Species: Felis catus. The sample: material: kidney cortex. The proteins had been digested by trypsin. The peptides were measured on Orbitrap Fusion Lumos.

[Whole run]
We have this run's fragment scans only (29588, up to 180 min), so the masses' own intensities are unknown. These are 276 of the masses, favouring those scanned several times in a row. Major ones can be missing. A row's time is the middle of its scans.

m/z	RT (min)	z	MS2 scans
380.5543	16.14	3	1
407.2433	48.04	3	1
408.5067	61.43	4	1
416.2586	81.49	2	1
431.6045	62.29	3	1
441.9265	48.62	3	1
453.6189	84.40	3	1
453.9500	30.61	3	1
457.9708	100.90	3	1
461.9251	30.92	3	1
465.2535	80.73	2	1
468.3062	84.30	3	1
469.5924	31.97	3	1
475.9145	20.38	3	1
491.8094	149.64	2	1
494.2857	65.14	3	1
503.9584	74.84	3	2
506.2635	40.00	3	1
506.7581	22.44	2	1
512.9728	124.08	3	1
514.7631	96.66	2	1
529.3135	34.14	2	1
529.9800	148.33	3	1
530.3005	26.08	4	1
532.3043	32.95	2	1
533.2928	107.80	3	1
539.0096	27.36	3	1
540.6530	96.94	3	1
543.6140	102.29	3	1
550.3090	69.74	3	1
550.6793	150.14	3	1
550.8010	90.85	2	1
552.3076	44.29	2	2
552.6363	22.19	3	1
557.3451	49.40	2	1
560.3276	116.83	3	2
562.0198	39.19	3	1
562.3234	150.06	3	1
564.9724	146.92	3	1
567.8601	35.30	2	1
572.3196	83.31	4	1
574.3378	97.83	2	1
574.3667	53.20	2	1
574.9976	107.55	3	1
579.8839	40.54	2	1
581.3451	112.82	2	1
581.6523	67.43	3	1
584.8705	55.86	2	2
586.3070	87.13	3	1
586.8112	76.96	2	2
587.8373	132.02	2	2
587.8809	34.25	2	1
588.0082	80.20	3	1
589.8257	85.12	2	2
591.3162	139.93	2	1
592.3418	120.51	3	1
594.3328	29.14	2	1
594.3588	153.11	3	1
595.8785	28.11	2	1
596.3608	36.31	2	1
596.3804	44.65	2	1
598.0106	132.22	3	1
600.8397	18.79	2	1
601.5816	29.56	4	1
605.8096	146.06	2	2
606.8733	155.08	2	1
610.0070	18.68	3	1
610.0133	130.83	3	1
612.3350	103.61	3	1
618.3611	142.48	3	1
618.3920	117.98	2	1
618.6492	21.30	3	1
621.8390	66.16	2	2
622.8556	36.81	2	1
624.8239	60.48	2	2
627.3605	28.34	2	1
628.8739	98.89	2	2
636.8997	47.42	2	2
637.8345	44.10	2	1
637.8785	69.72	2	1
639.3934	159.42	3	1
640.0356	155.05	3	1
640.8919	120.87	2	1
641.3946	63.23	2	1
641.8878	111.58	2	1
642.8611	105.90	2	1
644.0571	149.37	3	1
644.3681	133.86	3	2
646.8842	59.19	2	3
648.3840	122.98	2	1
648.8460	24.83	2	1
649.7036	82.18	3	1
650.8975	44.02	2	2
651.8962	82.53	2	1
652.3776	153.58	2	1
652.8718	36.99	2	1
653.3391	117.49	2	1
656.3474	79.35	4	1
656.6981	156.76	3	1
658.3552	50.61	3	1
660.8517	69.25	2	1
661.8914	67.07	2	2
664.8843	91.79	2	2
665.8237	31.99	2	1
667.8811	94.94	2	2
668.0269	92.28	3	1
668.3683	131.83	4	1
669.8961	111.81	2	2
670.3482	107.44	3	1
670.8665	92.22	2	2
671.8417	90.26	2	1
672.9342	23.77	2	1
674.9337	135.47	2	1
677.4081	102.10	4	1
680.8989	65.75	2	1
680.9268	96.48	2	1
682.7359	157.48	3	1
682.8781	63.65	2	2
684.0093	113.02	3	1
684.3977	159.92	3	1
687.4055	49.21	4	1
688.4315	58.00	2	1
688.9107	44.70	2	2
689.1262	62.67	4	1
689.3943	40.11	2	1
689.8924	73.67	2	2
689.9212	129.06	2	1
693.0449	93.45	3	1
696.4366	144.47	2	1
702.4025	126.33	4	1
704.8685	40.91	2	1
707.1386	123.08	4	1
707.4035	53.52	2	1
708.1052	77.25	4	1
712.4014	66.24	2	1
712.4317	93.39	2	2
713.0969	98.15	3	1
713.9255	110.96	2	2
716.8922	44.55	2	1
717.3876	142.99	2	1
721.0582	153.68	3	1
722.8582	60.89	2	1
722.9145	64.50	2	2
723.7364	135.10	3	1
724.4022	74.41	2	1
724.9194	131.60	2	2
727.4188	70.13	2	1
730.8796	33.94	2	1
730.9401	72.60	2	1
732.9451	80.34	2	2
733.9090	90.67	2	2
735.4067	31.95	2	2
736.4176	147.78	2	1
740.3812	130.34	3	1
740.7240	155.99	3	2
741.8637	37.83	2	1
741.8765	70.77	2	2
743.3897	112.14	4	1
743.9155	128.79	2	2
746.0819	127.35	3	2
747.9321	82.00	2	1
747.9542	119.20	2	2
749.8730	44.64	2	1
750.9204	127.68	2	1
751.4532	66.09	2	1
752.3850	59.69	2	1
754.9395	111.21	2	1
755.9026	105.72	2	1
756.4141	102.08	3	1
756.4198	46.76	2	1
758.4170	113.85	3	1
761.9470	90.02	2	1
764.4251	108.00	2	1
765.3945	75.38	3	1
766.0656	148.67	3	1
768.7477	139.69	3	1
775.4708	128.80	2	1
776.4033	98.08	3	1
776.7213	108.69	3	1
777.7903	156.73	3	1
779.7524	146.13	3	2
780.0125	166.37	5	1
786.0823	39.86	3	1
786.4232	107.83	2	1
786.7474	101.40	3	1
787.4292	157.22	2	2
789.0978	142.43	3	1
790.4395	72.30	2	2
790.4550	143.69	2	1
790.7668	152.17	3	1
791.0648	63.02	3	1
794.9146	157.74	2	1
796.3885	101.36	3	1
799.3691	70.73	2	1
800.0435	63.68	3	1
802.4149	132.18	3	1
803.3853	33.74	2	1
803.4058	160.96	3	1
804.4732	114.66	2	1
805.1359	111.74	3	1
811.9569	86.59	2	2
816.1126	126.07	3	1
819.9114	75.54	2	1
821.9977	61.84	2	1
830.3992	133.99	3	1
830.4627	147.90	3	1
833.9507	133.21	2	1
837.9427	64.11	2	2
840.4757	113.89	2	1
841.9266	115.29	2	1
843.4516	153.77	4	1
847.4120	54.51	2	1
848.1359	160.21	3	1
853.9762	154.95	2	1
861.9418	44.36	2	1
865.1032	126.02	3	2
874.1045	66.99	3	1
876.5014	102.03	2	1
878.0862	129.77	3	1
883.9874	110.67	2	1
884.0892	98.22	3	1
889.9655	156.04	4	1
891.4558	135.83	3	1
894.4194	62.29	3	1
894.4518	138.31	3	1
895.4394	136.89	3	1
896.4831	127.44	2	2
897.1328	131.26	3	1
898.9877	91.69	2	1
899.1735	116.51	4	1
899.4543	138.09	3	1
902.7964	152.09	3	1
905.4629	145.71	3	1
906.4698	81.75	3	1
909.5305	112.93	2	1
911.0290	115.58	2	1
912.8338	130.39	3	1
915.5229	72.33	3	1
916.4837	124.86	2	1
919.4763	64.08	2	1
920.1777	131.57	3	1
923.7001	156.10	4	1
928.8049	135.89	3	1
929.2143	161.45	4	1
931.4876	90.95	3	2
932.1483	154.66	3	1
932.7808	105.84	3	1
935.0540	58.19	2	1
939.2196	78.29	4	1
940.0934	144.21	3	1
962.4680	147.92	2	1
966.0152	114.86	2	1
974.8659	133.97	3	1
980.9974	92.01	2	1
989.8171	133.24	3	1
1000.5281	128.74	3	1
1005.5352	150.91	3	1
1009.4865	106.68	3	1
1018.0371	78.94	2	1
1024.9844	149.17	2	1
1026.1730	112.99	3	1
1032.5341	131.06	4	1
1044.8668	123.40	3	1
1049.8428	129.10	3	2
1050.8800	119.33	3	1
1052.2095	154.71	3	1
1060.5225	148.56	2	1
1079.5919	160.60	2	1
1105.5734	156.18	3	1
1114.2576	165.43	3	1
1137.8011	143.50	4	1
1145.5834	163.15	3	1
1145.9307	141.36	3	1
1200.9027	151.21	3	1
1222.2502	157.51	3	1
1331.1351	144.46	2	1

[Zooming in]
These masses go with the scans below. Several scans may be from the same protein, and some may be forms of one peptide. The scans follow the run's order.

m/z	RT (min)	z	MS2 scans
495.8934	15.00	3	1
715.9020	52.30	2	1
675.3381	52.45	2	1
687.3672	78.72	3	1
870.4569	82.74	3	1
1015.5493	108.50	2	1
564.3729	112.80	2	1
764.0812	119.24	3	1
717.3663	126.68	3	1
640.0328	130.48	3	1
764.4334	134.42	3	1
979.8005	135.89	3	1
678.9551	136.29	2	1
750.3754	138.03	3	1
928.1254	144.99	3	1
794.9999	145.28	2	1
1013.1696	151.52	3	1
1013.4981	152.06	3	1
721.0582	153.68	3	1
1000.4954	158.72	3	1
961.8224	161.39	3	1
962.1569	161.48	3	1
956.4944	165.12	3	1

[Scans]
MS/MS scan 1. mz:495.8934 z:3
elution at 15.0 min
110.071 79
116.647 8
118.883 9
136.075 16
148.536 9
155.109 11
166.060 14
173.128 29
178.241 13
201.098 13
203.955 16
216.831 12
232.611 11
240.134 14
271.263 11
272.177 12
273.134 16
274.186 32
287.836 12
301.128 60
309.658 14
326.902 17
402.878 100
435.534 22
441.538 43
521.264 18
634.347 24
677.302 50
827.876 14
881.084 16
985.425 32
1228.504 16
Peak assignments: none
Putative peptide: unassigned

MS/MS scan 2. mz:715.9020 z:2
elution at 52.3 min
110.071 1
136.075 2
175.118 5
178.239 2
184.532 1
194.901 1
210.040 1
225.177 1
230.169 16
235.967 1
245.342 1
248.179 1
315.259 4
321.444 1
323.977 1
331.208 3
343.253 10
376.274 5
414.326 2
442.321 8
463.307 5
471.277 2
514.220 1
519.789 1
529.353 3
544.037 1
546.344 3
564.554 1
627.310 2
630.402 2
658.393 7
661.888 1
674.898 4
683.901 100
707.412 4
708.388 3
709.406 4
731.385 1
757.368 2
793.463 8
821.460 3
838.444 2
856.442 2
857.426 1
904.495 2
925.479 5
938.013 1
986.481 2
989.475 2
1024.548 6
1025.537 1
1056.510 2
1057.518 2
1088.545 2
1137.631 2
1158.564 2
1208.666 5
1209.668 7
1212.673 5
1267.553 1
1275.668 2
Peak assignments:
376.274: y1
463.307: y2
989.475: y6
1088.545: y7
343.253: b1
442.321: b2
529.353: b3
658.393: b4
821.460: b5
546.344: y3-CH4SO
709.406: y4-CH4SO
838.444: y5-CH4SO
925.479: y6-CH4SO
1024.548: y7-CH4SO
904.495: b6-CH4SO
315.259: a1
414.326: a2
630.402: a4
793.463: a5
683.901: p-CH4SO^2
136.075: imm Y
230.169: whole tag
Putative peptide: [+229.1629]-LVSEYM[+15.9949]SK[+229.1629]
Conf.: near certain
From: S-(hydroxymethyl)glutathione dehydrogenase (ADH5, A0ABI7ZZ88)

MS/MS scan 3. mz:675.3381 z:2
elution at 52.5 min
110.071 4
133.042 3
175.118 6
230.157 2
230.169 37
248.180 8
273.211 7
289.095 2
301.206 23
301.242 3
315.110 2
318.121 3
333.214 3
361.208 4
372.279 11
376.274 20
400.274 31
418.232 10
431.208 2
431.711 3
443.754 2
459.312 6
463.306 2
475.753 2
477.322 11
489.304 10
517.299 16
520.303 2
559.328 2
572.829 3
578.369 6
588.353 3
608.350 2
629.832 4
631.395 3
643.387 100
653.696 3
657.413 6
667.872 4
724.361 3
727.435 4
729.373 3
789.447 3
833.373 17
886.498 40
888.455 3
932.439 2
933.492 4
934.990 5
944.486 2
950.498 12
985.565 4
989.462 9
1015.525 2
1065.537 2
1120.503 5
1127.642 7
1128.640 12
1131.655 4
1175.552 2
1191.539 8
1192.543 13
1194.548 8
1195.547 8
Peak assignments:
175.118: y1
833.373: y7
932.439: y8
989.462: y9
361.208: b1
418.232: b2
517.299: b3
727.435: b5
944.486: b7
1015.525: b8
1175.552: b9
318.121: y2-NH3
333.214: a1
489.304: a3
133.042: imm C(cam)
230.169: whole tag
Putative peptide: [+229.1629]-MGVPIC[+57.0215]GAC[+57.0215]R
Conf.: near certain
From: LIM and senescent cell antigen-like-containing domain protein (LIMS1, A0ABI7VZI8)

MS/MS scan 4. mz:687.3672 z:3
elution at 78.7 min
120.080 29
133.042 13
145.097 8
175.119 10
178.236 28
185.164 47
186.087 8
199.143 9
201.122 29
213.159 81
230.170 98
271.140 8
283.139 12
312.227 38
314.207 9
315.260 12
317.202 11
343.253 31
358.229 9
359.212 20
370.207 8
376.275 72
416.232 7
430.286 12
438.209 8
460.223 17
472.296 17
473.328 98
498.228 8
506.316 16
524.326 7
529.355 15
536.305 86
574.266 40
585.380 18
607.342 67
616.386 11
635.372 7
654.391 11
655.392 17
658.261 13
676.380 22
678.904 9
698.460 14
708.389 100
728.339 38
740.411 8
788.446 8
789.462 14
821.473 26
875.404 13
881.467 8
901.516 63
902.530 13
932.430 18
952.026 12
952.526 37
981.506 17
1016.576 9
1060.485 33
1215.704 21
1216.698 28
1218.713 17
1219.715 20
Peak assignments:
376.275: y1
536.305: y2
607.342: y3
708.389: y4
821.473: y5
981.506: y6
213.159: b2
312.227: b3
185.164: a2
271.140: int VGN
283.139: int NPA
370.207: int VVGN
498.228: int PANTN
658.261: int PANTNC[+57.0215]
133.042: imm C(cam)
230.170: whole tag
Putative peptide: VIVVGNPANTNC[+57.0215]LTAC[+57.0215]K[+229.1629]
Conf.: near certain
From: Malate dehydrogenase, cytoplasmic (MDH1, Q7YRU4)

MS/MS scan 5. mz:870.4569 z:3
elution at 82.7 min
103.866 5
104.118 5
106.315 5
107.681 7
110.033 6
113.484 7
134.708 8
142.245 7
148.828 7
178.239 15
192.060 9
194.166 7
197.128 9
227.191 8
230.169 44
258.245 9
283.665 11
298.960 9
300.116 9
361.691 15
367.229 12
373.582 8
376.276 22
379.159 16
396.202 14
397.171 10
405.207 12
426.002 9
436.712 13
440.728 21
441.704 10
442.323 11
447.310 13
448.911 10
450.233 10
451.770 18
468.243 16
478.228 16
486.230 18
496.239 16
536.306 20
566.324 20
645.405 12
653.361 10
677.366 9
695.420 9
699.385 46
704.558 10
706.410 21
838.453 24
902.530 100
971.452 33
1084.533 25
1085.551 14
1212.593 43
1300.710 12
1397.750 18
Peak assignments:
376.276: y1
536.306: y2
706.410: y4
902.530: y6
451.770: y6^2
1300.710: y10
1397.750: y11
699.385: y11^2
367.229: b1
566.324: b3
283.665: b3^2
653.361: b4
971.452: b7
486.230: b7^2
1084.533: b8
1212.593: b9
361.691: b5-H2O^2
441.704: b6-H2O^2
197.128: int VP
300.116: int PDS
397.171: int PPDS
496.239: int PPDSV
230.169: whole tag
Putative peptide: [+229.1629]-HQASSC[+57.0215]ALQPPDSVPVGLC[+57.0215]K[+229.1629]
Conf.: near certain
From: Cystatin fetuin-B-type domain-containing protein (FETUB, A0ABI7ZI23)

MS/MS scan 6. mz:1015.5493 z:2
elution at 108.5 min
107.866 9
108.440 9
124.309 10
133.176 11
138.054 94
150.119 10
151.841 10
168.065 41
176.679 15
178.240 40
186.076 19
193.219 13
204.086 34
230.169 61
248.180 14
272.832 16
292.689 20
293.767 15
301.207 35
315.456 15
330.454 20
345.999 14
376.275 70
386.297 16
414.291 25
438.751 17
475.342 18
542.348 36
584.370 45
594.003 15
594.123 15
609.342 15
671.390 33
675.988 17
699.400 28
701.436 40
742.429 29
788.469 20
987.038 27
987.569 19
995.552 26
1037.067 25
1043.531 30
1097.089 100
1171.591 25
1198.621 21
Peak assignments:
376.275: y1
475.342: y2
701.436: y4
788.469: y5
987.569: y7
301.207: b1
414.291: b2
542.348: b3
671.390: b4
742.429: b5
1043.531: b7
1171.591: b8
386.297: a2
230.169: whole tag
Putative peptide: [+229.1629]-AIQEAWDQASPEVK[+229.1629]
Conf.: near certain
From: Retinol dehydrogenase 16 (RDH16, A0ABI7Y505)

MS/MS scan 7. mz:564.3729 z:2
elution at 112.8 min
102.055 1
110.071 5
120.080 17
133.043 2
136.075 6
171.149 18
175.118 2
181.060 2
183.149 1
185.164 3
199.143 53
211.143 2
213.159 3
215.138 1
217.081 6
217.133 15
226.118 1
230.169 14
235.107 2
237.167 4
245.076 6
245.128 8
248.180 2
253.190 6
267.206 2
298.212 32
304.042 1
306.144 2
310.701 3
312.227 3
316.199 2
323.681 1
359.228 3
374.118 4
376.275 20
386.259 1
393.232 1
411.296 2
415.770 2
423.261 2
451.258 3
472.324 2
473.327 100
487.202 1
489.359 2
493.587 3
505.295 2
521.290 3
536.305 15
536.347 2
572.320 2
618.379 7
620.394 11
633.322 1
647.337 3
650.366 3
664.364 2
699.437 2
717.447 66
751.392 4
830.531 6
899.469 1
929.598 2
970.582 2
Peak assignments:
376.275: y1
473.327: y2
620.394: y3
717.447: y4
359.228: y4^2
830.531: y5
415.770: y5^2
929.598: y6
199.143: b2
298.212: b3
411.296: b4
699.437: y4-H2O
171.149: a2
183.149: int LP-CO
185.164: int VL-CO
211.143: int LP
213.159: int VL
217.133: int PF-CO
245.128: int PF
312.227: int VVL
120.080: imm F
230.169: whole tag
Putative peptide: VVVLPFPK[+229.1629]
Conf.: near certain
From: Cystatin fetuin-B-type domain-containing protein (FETUB, A0ABI7ZI23)

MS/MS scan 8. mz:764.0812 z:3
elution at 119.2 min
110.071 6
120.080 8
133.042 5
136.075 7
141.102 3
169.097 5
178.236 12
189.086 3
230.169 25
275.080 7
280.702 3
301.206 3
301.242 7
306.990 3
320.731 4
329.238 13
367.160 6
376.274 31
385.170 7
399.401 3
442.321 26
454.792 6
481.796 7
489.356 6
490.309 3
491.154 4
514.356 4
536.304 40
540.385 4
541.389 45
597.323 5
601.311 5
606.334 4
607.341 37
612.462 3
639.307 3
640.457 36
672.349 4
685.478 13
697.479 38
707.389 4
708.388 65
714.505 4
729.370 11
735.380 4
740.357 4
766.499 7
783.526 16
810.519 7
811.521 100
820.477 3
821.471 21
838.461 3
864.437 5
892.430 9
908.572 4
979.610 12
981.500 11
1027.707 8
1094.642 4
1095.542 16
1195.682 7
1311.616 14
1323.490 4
Relative to scan 4, this peptide measures about 230.14 Da heavier. Recurring here: scan 4's y1, y2, y3, y4, y5 and y6.
Peak assignments:
376.274: y1
536.304: y2
607.341: y3
708.388: y4
821.471: y5
981.500: y6
1095.542: y7
1311.616: y9
740.357: y11^2
329.238: b1
442.321: b2
541.389: b3
640.457: b4
697.479: b5
811.521: b6
908.572: b7
979.610: b8
1094.642: b9
1195.682: b10
301.242: a1
612.462: a4
783.526: a6
141.102: int PA-CO
169.097: int PA
275.080: int NC[+57.0215]
385.170: int PAN[+0.9840]T
491.154: int N[+0.9840]TNC[+57.0215]
133.042: imm C(cam)
230.169: whole tag
Putative peptide: [+229.1629]-VIVVGNPAN[+0.9840]TNC[+57.0215]LTAC[+57.0215]K[+229.1629]
Conf.: near certain
From: Malate dehydrogenase, cytoplasmic (MDH1, Q7YRU4)

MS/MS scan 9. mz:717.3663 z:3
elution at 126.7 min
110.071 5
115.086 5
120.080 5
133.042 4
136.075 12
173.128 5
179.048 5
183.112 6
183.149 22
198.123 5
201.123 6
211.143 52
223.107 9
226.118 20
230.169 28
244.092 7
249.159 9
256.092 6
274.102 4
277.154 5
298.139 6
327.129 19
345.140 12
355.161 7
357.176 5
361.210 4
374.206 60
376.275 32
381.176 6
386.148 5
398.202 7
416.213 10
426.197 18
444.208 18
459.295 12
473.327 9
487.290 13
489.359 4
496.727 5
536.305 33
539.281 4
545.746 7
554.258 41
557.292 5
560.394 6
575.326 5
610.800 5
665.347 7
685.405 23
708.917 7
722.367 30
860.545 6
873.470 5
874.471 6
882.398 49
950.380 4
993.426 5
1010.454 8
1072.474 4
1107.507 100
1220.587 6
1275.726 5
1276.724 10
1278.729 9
Peak assignments:
376.275: y1
536.305: y2
665.347: y3
722.367: y4
882.398: y5
1010.454: y6
1107.507: y7
554.258: y7^2
1220.587: y8
610.800: y8^2
244.092: b3
345.140: b4
444.208: b5
557.292: b6
993.426: y6-NH3
496.727: y6-H2O^2
545.746: y7-NH3^2
327.129: b4-H2O
426.197: b5-H2O
539.281: b6-H2O
416.213: a5
173.128: int TV-CO
183.112: int TV-H2O
183.149: int IP-CO
198.123: int PQ-CO
201.123: int TV
211.143: int IP
226.118: int PQ
249.159: int LY-CO
256.092: int GDT-H2O
274.102: int GDT
277.154: int LY
374.206: int PLY
386.148: int PQC[+57.0215]
487.290: int IPLY
133.042: imm C(cam)
136.075: imm Y
230.169: whole tag
Putative peptide: AGDTVIPLYIPQC[+57.0215]GEC[+57.0215]K[+229.1629]
Conf.: near certain
From: S-(hydroxymethyl)glutathione dehydrogenase (ADH5, A0ABI7ZZ88)

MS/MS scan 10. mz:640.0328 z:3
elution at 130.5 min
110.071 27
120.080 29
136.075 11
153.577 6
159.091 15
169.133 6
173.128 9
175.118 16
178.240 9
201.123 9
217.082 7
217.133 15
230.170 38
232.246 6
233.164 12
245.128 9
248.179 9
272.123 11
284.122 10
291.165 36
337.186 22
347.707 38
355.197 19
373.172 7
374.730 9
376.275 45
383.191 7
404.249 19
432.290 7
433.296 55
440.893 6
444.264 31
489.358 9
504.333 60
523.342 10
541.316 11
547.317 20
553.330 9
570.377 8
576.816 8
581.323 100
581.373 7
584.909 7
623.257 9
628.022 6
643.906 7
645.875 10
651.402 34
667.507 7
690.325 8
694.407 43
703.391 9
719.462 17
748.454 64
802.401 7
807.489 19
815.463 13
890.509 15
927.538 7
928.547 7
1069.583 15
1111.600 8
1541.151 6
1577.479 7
Peak assignments:
376.275: y1
433.296: y2
504.333: y3
651.402: y4
748.454: y5
374.730: y5^2
1111.600: y8
444.264: b2
581.323: b3
291.165: b3^2
694.407: b4
347.707: b4^2
807.489: b5
404.249: b5^2
1069.583: b7
576.816: b8-H2O^2
553.330: a3
217.082: int DT
217.133: int PF-CO
245.128: int PF
110.071: imm H
120.080: imm F
230.170: whole tag
Putative peptide: [+229.1629]-VDHIIFDTPFAGK[+229.1629]
Conf.: near certain
From: Biotinidase (BTD, A0ABI7ZYL9)

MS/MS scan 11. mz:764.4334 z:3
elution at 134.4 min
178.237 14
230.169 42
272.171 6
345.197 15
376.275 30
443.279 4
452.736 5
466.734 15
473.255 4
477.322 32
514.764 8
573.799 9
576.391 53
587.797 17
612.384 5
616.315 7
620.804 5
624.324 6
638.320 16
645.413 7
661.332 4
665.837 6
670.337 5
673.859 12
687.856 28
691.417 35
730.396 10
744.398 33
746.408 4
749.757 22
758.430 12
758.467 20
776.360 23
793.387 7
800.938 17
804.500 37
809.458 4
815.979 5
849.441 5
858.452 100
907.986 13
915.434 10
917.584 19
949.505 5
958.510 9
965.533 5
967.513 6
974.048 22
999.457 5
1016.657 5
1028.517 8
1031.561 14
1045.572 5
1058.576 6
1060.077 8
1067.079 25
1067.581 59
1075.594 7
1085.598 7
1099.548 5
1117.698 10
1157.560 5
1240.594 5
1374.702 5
Peak assignments:
376.275: y1
477.322: y2
576.391: y3
691.417: y4
804.500: y5
917.584: y6
1016.657: y7
1117.698: y8
758.467: y11^2
815.979: y12^2
974.048: y15^2
345.197: b1
473.255: b2
661.332: b4
776.360: b5
466.734: b6^2
587.797: b8^2
638.320: b9^2
1374.702: b10
687.856: b10^2
744.398: b11^2
800.938: b12^2
858.452: b13^2
907.986: b14^2
958.510: b15^2
965.533: y15-NH3^2
915.434: b6-NH3
1028.517: b7-NH3
514.764: b7-NH3^2
1157.560: b8-NH3
849.441: b13-H2O^2
949.505: b15-H2O^2
758.430: p-H2O^3
230.169: whole tag
Putative peptide: [+229.1629]-DQTSDRLETVILDVTK[+229.1629]
Conf.: near certain
From: Retinol dehydrogenase 16 (RDH16, A0ABI7Y505)

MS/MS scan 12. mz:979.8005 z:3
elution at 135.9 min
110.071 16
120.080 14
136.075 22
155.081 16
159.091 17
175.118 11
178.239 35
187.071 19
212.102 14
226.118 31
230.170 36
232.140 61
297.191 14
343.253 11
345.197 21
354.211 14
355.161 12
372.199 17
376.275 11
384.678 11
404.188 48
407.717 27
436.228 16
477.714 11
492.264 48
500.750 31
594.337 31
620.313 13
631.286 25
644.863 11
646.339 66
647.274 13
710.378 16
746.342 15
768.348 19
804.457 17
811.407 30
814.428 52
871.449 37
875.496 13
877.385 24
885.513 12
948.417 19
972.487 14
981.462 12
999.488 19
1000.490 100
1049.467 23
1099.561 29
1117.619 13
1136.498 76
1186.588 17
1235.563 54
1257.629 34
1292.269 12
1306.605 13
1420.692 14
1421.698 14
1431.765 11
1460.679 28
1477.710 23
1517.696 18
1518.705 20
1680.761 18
Peak assignments:
175.118: y1
232.140: y2
404.188: y4
647.274: y6
746.342: y7
877.385: y8
948.417: y9
1049.467: y10
1136.498: y11
1235.563: y12
1306.605: y13
1460.679: y15
1517.696: y16
1680.761: y17
345.197: b1
492.264: b2
646.339: b4
814.428: b6
871.449: b7
1000.490: b8
1099.561: b9
1186.588: b10
1257.629: b11
1420.692: b12
1477.710: b13
155.081: int PG
187.071: int GE
212.102: int GPG
226.118: int GPA
355.161: int PAGE
120.080: imm F
136.075: imm Y
230.170: whole tag
1421.698: b12+i
1518.705: y16+i
Putative peptide: [+229.1629]-DFPGPAGEVSAYGPGAVSTAMVQDGDGR
Conf.: near certain
From: FERM domain-containing protein (EPB41L2, A0ABI7X4X9)

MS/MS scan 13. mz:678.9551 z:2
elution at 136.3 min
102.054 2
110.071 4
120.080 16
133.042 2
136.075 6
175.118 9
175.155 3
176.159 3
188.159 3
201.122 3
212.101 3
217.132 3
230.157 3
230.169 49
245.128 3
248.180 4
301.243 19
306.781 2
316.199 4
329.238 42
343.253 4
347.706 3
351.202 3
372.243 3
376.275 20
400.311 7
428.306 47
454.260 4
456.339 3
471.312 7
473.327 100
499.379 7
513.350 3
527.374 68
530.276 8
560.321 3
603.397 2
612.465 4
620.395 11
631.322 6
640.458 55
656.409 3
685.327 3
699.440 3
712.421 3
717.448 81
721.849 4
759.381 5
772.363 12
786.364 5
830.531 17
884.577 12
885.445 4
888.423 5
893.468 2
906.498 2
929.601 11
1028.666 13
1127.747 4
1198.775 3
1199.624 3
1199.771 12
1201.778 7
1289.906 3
Relative to scan 7, the neutral mass is about 229.16 Da heavier. Recurring here: scan 7's y1, y2, y3, y4, y5 and y6. Moved by the same mass: that scan's b2 to 428.306, b3 to 527.374, b4 to 640.458.
Peak assignments:
376.275: y1
473.327: y2
620.395: y3
717.448: y4
830.531: y5
929.601: y6
1028.666: y7
329.238: b1
428.306: b2
527.374: b3
640.458: b4
884.577: b6
699.440: y4-H2O
301.243: a1
400.311: a2
499.379: a3
612.465: a4
217.132: int PF-CO
245.128: int PF
120.080: imm F
230.169: whole tag
Putative peptide: [+229.1629]-VVVLPFPK[+229.1629]
Conf.: near certain
From: Cystatin fetuin-B-type domain-containing protein (FETUB, A0ABI7ZI23)

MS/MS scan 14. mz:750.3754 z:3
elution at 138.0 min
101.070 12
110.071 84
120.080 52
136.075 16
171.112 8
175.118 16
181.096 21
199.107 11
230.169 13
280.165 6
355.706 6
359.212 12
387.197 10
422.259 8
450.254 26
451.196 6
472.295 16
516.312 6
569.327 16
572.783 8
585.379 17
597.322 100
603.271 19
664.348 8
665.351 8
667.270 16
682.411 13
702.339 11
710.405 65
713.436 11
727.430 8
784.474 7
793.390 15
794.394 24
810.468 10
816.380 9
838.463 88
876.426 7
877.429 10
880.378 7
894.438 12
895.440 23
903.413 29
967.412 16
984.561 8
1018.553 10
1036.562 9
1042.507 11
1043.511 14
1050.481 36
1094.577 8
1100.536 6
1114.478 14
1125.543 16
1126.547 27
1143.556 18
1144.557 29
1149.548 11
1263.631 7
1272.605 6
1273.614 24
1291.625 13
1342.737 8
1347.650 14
Peak assignments:
175.118: y1
451.196: y3
667.270: y5
880.378: y7
967.412: y8
1114.478: y9
450.254: b2
597.322: b3
710.405: b4
838.463: b5
1036.562: b7
387.197: y3-CH4SO
603.271: y5-CH4SO
702.339: y6-CH4SO
816.380: y7-CH4SO
903.413: y8-CH4SO
1050.481: y9-CH4SO
1149.548: y10-CH4SO
1347.650: y12-CH4SO
1018.553: b7-H2O
422.259: a2
569.327: a3
682.411: a4
810.468: a5
101.070: imm Q
120.080: imm F
136.075: imm Y
230.169: whole tag
Putative peptide: [+229.1629]-GYFIQPTVFSNVTDEM[+15.9949]R
Conf.: near certain
From: Aldehyde dehydrogenase domain-containing protein (ALDH1A1, A0ABI7Y9T4)

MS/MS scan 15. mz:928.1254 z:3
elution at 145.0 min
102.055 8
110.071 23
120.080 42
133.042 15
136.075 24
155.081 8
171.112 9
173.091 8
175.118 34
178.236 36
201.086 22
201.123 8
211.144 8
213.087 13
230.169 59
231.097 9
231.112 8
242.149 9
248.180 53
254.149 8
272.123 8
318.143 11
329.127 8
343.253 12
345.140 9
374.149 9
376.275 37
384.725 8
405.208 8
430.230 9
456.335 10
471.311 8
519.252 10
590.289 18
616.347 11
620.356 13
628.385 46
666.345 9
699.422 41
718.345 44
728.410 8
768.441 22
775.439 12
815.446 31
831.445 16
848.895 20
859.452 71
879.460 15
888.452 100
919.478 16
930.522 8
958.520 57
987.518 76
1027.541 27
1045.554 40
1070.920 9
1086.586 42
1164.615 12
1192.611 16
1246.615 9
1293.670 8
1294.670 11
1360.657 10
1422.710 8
Peak assignments:
175.118: y1
405.208: y3
519.252: y4
590.289: y5
718.345: y6
888.452: y8
987.518: y9
1086.586: y10
1246.615: y11
1360.657: y12
343.253: b1
456.335: b2
628.385: b4
699.422: b5
859.452: b6
958.520: b7
1045.554: b8
1192.611: b9
1293.670: b10
1422.710: b11
1027.541: b8-H2O
930.522: a7
171.112: int LG
213.087: int TE-H2O
231.097: int TE
242.149: int IQ
345.140: int TEN
374.149: int NC[+57.0215]V
102.055: imm E
120.080: imm F
133.042: imm C(cam)
230.169: whole tag
1294.670: b10+i
Putative peptide: [+229.1629]-LLGDAC[+57.0215]VSFTENC[+57.0215]VVGIQANTER
Conf.: near certain
From: Fumarate hydratase, mitochondrial (FH, A0ABI7WHS5)

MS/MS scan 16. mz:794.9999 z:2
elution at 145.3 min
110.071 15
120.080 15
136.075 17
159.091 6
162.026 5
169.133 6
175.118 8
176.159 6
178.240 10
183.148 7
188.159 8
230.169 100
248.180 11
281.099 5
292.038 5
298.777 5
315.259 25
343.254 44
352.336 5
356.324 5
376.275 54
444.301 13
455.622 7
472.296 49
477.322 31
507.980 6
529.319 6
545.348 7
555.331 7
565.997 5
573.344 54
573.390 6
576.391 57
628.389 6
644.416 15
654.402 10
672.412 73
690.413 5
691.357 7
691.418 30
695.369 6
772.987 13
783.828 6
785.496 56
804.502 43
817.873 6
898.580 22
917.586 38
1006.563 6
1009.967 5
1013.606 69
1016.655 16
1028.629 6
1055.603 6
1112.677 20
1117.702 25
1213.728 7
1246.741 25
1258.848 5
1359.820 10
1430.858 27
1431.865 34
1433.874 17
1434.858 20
Against scan 11, the neutral mass is about 702.29 Da lighter. Shared peaks include scan 11's y1, y2, y3, y4, y5, y6, y7 and y8. Moved by the same mass: scan 11's b10 to 672.412 (b4 here).
Peak assignments:
376.275: y1
477.322: y2
576.391: y3
691.418: y4
804.502: y5
917.586: y6
1016.655: y7
1117.702: y8
1246.741: y9
343.254: b1
472.296: b2
573.344: b3
672.412: b4
785.496: b5
898.580: b6
1013.606: b7
1112.677: b8
1213.728: b9
555.331: b3-H2O
654.402: b4-H2O
315.259: a1
444.301: a2
545.348: a3
644.416: a4
230.169: whole tag
Putative peptide: [+229.1629]-LETVILDVTK[+229.1629]
Conf.: near certain
From: Retinol dehydrogenase 16 (RDH16, A0ABI7Y505)

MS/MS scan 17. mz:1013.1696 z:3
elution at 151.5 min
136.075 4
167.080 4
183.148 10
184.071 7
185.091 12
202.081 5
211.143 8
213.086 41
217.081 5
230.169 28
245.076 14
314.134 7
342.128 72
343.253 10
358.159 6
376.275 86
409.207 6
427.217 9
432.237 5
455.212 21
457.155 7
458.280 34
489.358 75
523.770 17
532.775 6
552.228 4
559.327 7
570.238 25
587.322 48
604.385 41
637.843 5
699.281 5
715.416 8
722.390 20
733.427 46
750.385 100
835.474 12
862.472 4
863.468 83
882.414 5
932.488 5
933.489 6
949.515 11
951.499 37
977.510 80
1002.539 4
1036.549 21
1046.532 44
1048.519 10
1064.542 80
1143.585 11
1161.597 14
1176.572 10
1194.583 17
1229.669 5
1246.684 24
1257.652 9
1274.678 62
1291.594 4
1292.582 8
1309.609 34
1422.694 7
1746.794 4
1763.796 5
Peak assignments:
376.275: y1
489.358: y2
604.385: y3
733.427: y4
951.499: y6
1194.583: y8
1309.609: y9
1422.694: y10
882.414: y13^2
343.253: b1
458.280: b2
587.322: b3
750.385: b4
863.468: b5
977.510: b6
1064.542: b7
1161.597: b8
1274.678: b9
715.416: y4-H2O
933.489: y6-H2O
1048.519: y7-NH3
1176.572: y8-H2O
1291.594: y9-H2O
1292.582: y9-NH3
1746.794: y13-NH3
1046.532: b7-H2O
1143.585: b8-H2O
1257.652: b9-NH3
559.327: a3
722.390: a4
835.474: a5
949.515: a6
1036.549: a7
1246.684: a9
167.080: int SP-H2O
183.148: int PL-CO
184.071: int NS-H2O
185.091: int SP
202.081: int NS
211.143: int PL
213.086: int PD
217.081: int DE-CO
245.076: int DE
342.128: int PDE
358.159: int DEI
455.212: int LPDE
570.238: int PDEID
699.281: int PDEIDE
136.075: imm Y
230.169: whole tag
Putative peptide: [+229.1629]-LDEYLNSPLPDEIDENSMEDIK[+229.1629]
Conf.: near certain
From: Chloride intracellular channel protein (CLIC4, A0ABI8AD37)

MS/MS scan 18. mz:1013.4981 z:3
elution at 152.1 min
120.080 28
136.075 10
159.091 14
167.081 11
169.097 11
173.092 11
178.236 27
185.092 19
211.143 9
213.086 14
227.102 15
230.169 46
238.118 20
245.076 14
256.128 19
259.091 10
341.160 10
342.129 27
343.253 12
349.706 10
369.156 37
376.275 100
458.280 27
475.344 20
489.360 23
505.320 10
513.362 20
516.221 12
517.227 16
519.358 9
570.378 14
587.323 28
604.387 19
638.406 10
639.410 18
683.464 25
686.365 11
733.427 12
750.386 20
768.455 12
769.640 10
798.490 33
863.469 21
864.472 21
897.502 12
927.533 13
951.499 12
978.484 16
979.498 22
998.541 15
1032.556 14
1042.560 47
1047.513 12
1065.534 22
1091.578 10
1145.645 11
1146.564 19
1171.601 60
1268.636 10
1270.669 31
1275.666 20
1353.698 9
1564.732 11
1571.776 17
Relative to scan 17, the neutral mass is about 0.99 Da heavier. The peaks in common include that scan's b3, b4, b5, y1, y2, y3, y4 and y6. Moved by the same mass: scan 17's b7 to 1065.534, b9 to 1275.666.
Peak assignments:
376.275: y1
489.360: y2
604.387: y3
733.427: y4
864.472: y5
951.499: y6
343.253: b1
458.280: b2
587.323: b3
750.386: b4
863.469: b5
1065.534: b7
1275.666: b9
1047.513: b7-H2O
342.129: int PDE
136.075: imm Y
230.169: whole tag
Putative peptide: [+229.1629]-LDEYLN[+0.9840]SPLPDEIDENSMEDIK[+229.1629]
Conf.: near certain
From: Chloride intracellular channel protein (CLIC4, A0ABI8AD37)

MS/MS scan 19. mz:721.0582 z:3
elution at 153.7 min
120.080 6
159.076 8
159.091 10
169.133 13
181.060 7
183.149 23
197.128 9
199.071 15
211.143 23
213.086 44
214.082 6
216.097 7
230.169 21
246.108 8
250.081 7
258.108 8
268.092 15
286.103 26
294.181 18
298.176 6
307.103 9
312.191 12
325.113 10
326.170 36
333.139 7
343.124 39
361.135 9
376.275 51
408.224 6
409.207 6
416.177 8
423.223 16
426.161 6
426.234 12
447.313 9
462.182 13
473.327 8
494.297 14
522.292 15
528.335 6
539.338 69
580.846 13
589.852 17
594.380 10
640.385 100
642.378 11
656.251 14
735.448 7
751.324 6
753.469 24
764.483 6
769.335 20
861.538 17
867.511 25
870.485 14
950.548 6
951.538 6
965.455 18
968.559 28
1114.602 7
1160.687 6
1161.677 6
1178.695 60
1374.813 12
Peak assignments:
376.275: y1
539.338: y2
640.385: y3
753.469: y4
867.511: y5
968.559: y6
1178.695: y8
589.852: y8^2
1374.813: y10
361.135: b4
462.182: b5
950.548: y6-H2O
951.538: y6-NH3
1160.687: y8-H2O
1161.677: y8-NH3
580.846: y8-H2O^2
199.071: b2-H2O
286.103: b3-H2O
343.124: b4-H2O
656.251: b7-H2O
769.335: b8-H2O
965.455: b10-H2O
333.139: a4
159.076: int GT
169.133: int PV-CO
183.149: int LP-CO
197.128: int PV
211.143: int LP
213.086: int PD
216.097: int TN
246.108: int SGT
294.181: int PVP
312.191: int PLT
326.170: int PDL
423.223: int PDLP
426.234: int PLTN
522.292: int PDLPV
230.169: whole tag
Putative peptide: [+42.0106]-SSSGTPDLPVPLTNLTYK[+229.1629]
Conf.: near certain
From: Aldehyde dehydrogenase domain-containing protein (ALDH1A1, A0ABI7Y9T4)

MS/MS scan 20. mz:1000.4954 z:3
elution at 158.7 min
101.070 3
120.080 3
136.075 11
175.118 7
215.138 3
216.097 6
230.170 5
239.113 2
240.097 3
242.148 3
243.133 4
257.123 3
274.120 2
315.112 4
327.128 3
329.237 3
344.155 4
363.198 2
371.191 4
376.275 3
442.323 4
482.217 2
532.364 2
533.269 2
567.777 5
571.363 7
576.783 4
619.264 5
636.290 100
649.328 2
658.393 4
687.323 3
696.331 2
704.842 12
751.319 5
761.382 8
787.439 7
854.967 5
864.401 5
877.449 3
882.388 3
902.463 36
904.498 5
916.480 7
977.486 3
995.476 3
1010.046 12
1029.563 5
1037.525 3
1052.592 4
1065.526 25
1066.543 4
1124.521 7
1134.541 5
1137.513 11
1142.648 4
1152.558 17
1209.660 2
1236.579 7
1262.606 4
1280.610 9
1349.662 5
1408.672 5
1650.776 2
Peak assignments:
175.118: y1
482.217: y3
636.290: y5
751.319: y6
864.401: y7
977.486: y8
1137.513: y9
1236.579: y10
1349.662: y11
329.237: b1
442.323: b2
571.363: b3
658.393: b4
787.439: b5
902.463: b6
1065.526: b7
1152.558: b8
1280.610: b9
1408.672: b10
619.264: y5-NH3
1134.541: b8-H2O
1262.606: b9-H2O
1037.525: a7
215.138: int IE-CO
216.097: int SQ
242.148: int QL
243.133: int IE
257.123: int QQ
274.120: int C[+57.0215]L
315.112: int PGC[+57.0215]
344.155: int SQQ
371.191: int QLE
101.070: imm Q
120.080: imm F
136.075: imm Y
230.170: whole tag
Putative peptide: [+229.1629]-VIESEDYSQQLEIVC[+57.0215]LIDPGC[+57.0215]FR
Conf.: near certain
From: Ribosome maturation protein SBDS (SBDS, A0ABI7XM75)

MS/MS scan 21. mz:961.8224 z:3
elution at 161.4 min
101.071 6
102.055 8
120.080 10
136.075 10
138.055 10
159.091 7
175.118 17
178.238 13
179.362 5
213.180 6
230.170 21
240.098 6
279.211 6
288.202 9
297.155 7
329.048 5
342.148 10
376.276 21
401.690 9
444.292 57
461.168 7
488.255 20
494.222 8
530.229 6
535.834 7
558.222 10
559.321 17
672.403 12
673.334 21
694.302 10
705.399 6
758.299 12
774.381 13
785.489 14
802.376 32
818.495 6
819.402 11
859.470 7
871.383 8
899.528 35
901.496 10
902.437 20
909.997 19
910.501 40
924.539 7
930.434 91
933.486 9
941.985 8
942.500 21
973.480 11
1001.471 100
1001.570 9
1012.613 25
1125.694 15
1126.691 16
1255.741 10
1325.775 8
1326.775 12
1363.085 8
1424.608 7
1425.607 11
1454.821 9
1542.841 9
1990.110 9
Peak assignments:
175.118: y1
288.202: y2
444.292: y4
559.321: y5
672.403: y6
785.489: y7
899.528: y8
1012.613: y9
1125.694: y10
1325.775: y12
1454.821: y13
488.255: b2
673.334: b4
802.376: b5
930.434: b6
1001.471: b7
933.486: y17-NH3^2
774.381: a5
902.437: a6
973.480: a7
297.155: int QAP
342.148: int PPM[+15.9949]
461.168: int PM[+15.9949]SE
558.222: int PPM[+15.9949]SE
101.071: imm Q
102.055: imm E
230.170: whole tag
1126.691: y10+i
1326.775: y12+i
Putative peptide: [+229.1629]-EEANEQAPPM[+15.9949]SEAELINLIDGVLR
Conf.: near certain
From: Multiple coagulation factor deficiency 2, ER cargo receptor complex subunit (A0ABI7X503)

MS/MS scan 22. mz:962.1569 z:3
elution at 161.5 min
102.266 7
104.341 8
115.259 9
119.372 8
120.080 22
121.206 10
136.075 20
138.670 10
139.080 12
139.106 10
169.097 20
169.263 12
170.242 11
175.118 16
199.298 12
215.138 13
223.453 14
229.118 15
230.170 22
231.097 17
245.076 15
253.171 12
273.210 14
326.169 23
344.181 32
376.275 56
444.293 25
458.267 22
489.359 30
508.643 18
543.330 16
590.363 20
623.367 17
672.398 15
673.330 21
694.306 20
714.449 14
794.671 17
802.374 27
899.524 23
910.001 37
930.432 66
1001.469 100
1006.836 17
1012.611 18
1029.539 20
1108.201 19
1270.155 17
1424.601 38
Peak assignments:
175.118: y1
444.293: y4
672.398: y6
899.524: y8
1012.611: y9
673.330: b4
802.374: b5
930.432: b6
1001.469: b7
230.170: whole tag
Putative peptide: [+229.1629]-EEANEQAPPM[+15.9949]SEAELINLIDGVLR via the M+1 peak
Conf.: very likely
From: Multiple coagulation factor deficiency 2, ER cargo receptor complex subunit (A0ABI7X503)

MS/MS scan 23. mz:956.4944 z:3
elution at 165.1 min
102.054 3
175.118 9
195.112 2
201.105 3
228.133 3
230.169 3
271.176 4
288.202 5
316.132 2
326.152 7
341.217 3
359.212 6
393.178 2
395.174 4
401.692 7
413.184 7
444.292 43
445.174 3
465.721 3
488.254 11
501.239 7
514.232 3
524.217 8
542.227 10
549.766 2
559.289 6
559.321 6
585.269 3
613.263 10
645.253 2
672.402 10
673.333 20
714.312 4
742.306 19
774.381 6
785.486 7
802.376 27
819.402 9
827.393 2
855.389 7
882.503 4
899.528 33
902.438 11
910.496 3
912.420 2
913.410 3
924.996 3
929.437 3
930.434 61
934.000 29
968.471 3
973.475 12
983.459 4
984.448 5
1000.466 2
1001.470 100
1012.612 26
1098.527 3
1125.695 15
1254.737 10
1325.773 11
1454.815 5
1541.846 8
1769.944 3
Compared with scan 21, this peptide measures about 15.98 Da lighter. The peaks in common include that scan's y5, y6, y7, y8, y9, y10, y12 and y13.
Peak assignments:
175.118: y1
288.202: y2
444.292: y4
559.321: y5
672.402: y6
785.486: y7
899.528: y8
1012.612: y9
1125.695: y10
1254.737: y11
1325.773: y12
1454.815: y13
1541.846: y14
1769.944: y16
934.000: y17^2
359.212: b1
488.254: b2
559.289: b3
673.333: b4
802.376: b5
930.434: b6
1001.470: b7
1098.527: b8
271.176: y2-NH3
882.503: y8-NH3
924.996: y17-H2O^2
912.420: b6-H2O
913.410: b6-NH3
983.459: b7-H2O
984.448: b7-NH3
774.381: a5
902.438: a6
973.475: a7
195.112: int PP
228.133: int IN
316.132: int PMS
326.152: int PPM
341.217: int LIN
413.184: int PPMS
445.174: int PMSE
542.227: int PPMSE
613.263: int PPMSEA
645.253: int PMSEAE
102.054: imm E
230.169: whole tag
Putative peptide: [+229.1629]-EEANEQAPPMSEAELINLIDGVLR
Conf.: near certain
From: Multiple coagulation factor deficiency 2, ER cargo receptor complex subunit (A0ABI7X503)

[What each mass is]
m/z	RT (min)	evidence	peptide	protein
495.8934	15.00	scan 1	unknown	-
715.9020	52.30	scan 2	[+229.1629]-LVSEYM[+15.9949]SK[+229.1629]	ADH5
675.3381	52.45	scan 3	[+229.1629]-MGVPIC[+57.0215]GAC[+57.0215]R	LIMS1
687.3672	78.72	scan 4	VIVVGNPANTNC[+57.0215]LTAC[+57.0215]K[+229.1629]	MDH1
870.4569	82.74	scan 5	[+229.1629]-HQASSC[+57.0215]ALQPPDSVPVGLC[+57.0215]K[+229.1629]	FETUB
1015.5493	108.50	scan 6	[+229.1629]-AIQEAWDQASPEVK[+229.1629]	RDH16
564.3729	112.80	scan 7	VVVLPFPK[+229.1629]	FETUB
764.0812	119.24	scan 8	[+229.1629]-VIVVGNPAN[+0.9840]TNC[+57.0215]LTAC[+57.0215]K[+229.1629]	MDH1
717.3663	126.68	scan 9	AGDTVIPLYIPQC[+57.0215]GEC[+57.0215]K[+229.1629]	ADH5
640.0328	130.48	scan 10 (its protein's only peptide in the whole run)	[+229.1629]-VDHIIFDTPFAGK[+229.1629]	BTD (rests on one peptide)
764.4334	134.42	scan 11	[+229.1629]-DQTSDRLETVILDVTK[+229.1629]	RDH16
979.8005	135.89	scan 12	[+229.1629]-DFPGPAGEVSAYGPGAVSTAMVQDGDGR	EPB41L2
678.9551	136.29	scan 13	[+229.1629]-VVVLPFPK[+229.1629]	FETUB
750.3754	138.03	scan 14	[+229.1629]-GYFIQPTVFSNVTDEM[+15.9949]R	ALDH1A1
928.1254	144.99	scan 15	[+229.1629]-LLGDAC[+57.0215]VSFTENC[+57.0215]VVGIQANTER	Fumarate hydratase, mitochondrial (A0ABI7WHS5)
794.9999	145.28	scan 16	[+229.1629]-LETVILDVTK[+229.1629]	RDH16
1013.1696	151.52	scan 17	[+229.1629]-LDEYLNSPLPDEIDENSMEDIK[+229.1629]	CLIC4
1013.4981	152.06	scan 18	[+229.1629]-LDEYLN[+0.9840]SPLPDEIDENSMEDIK[+229.1629]	CLIC4
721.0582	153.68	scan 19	[+42.0106]-SSSGTPDLPVPLTNLTYK[+229.1629]	ALDH1A1
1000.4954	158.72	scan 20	[+229.1629]-VIESEDYSQQLEIVC[+57.0215]LIDPGC[+57.0215]FR	SBDS
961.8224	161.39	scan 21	[+229.1629]-EEANEQAPPM[+15.9949]SEAELINLIDGVLR	Multiple coagulation factor deficiency 2, ER cargo receptor complex subunit (A0ABI7X503)
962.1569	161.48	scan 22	[+229.1629]-EEANEQAPPM[+15.9949]SEAELINLIDGVLR via the M+1 peak	Multiple coagulation factor deficiency 2, ER cargo receptor complex subunit (A0ABI7X503)
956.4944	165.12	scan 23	[+229.1629]-EEANEQAPPMSEAELINLIDGVLR	Multiple coagulation factor deficiency 2, ER cargo receptor complex subunit (A0ABI7X503)

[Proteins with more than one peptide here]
- Scans 2 and 9: 2 peptides of S-(hydroxymethyl)glutathione dehydrogenase (ADH5, A0ABI7ZZ88). These scans cover residues 85-101 and 331-338 of its 374 residues.
- Scans 5, 7 and 13: 2 peptides of Cystatin fetuin-B-type domain-containing protein (FETUB, A0ABI7ZI23). These scans cover residues 257-276 and 394-401 of its 423 residues.
- Scans 6, 11 and 16: 3 peptides of Retinol dehydrogenase 16 (RDH16, A0ABI7Y505). These scans cover residues 145-160 and 296-309 of its 391 residues.
- Scans 14 and 19: 2 peptides of Aldehyde dehydrogenase domain-containing protein (ALDH1A1, A0ABI7Y9T4). These scans cover residues 2-19 and 379-395 of its 501 residues.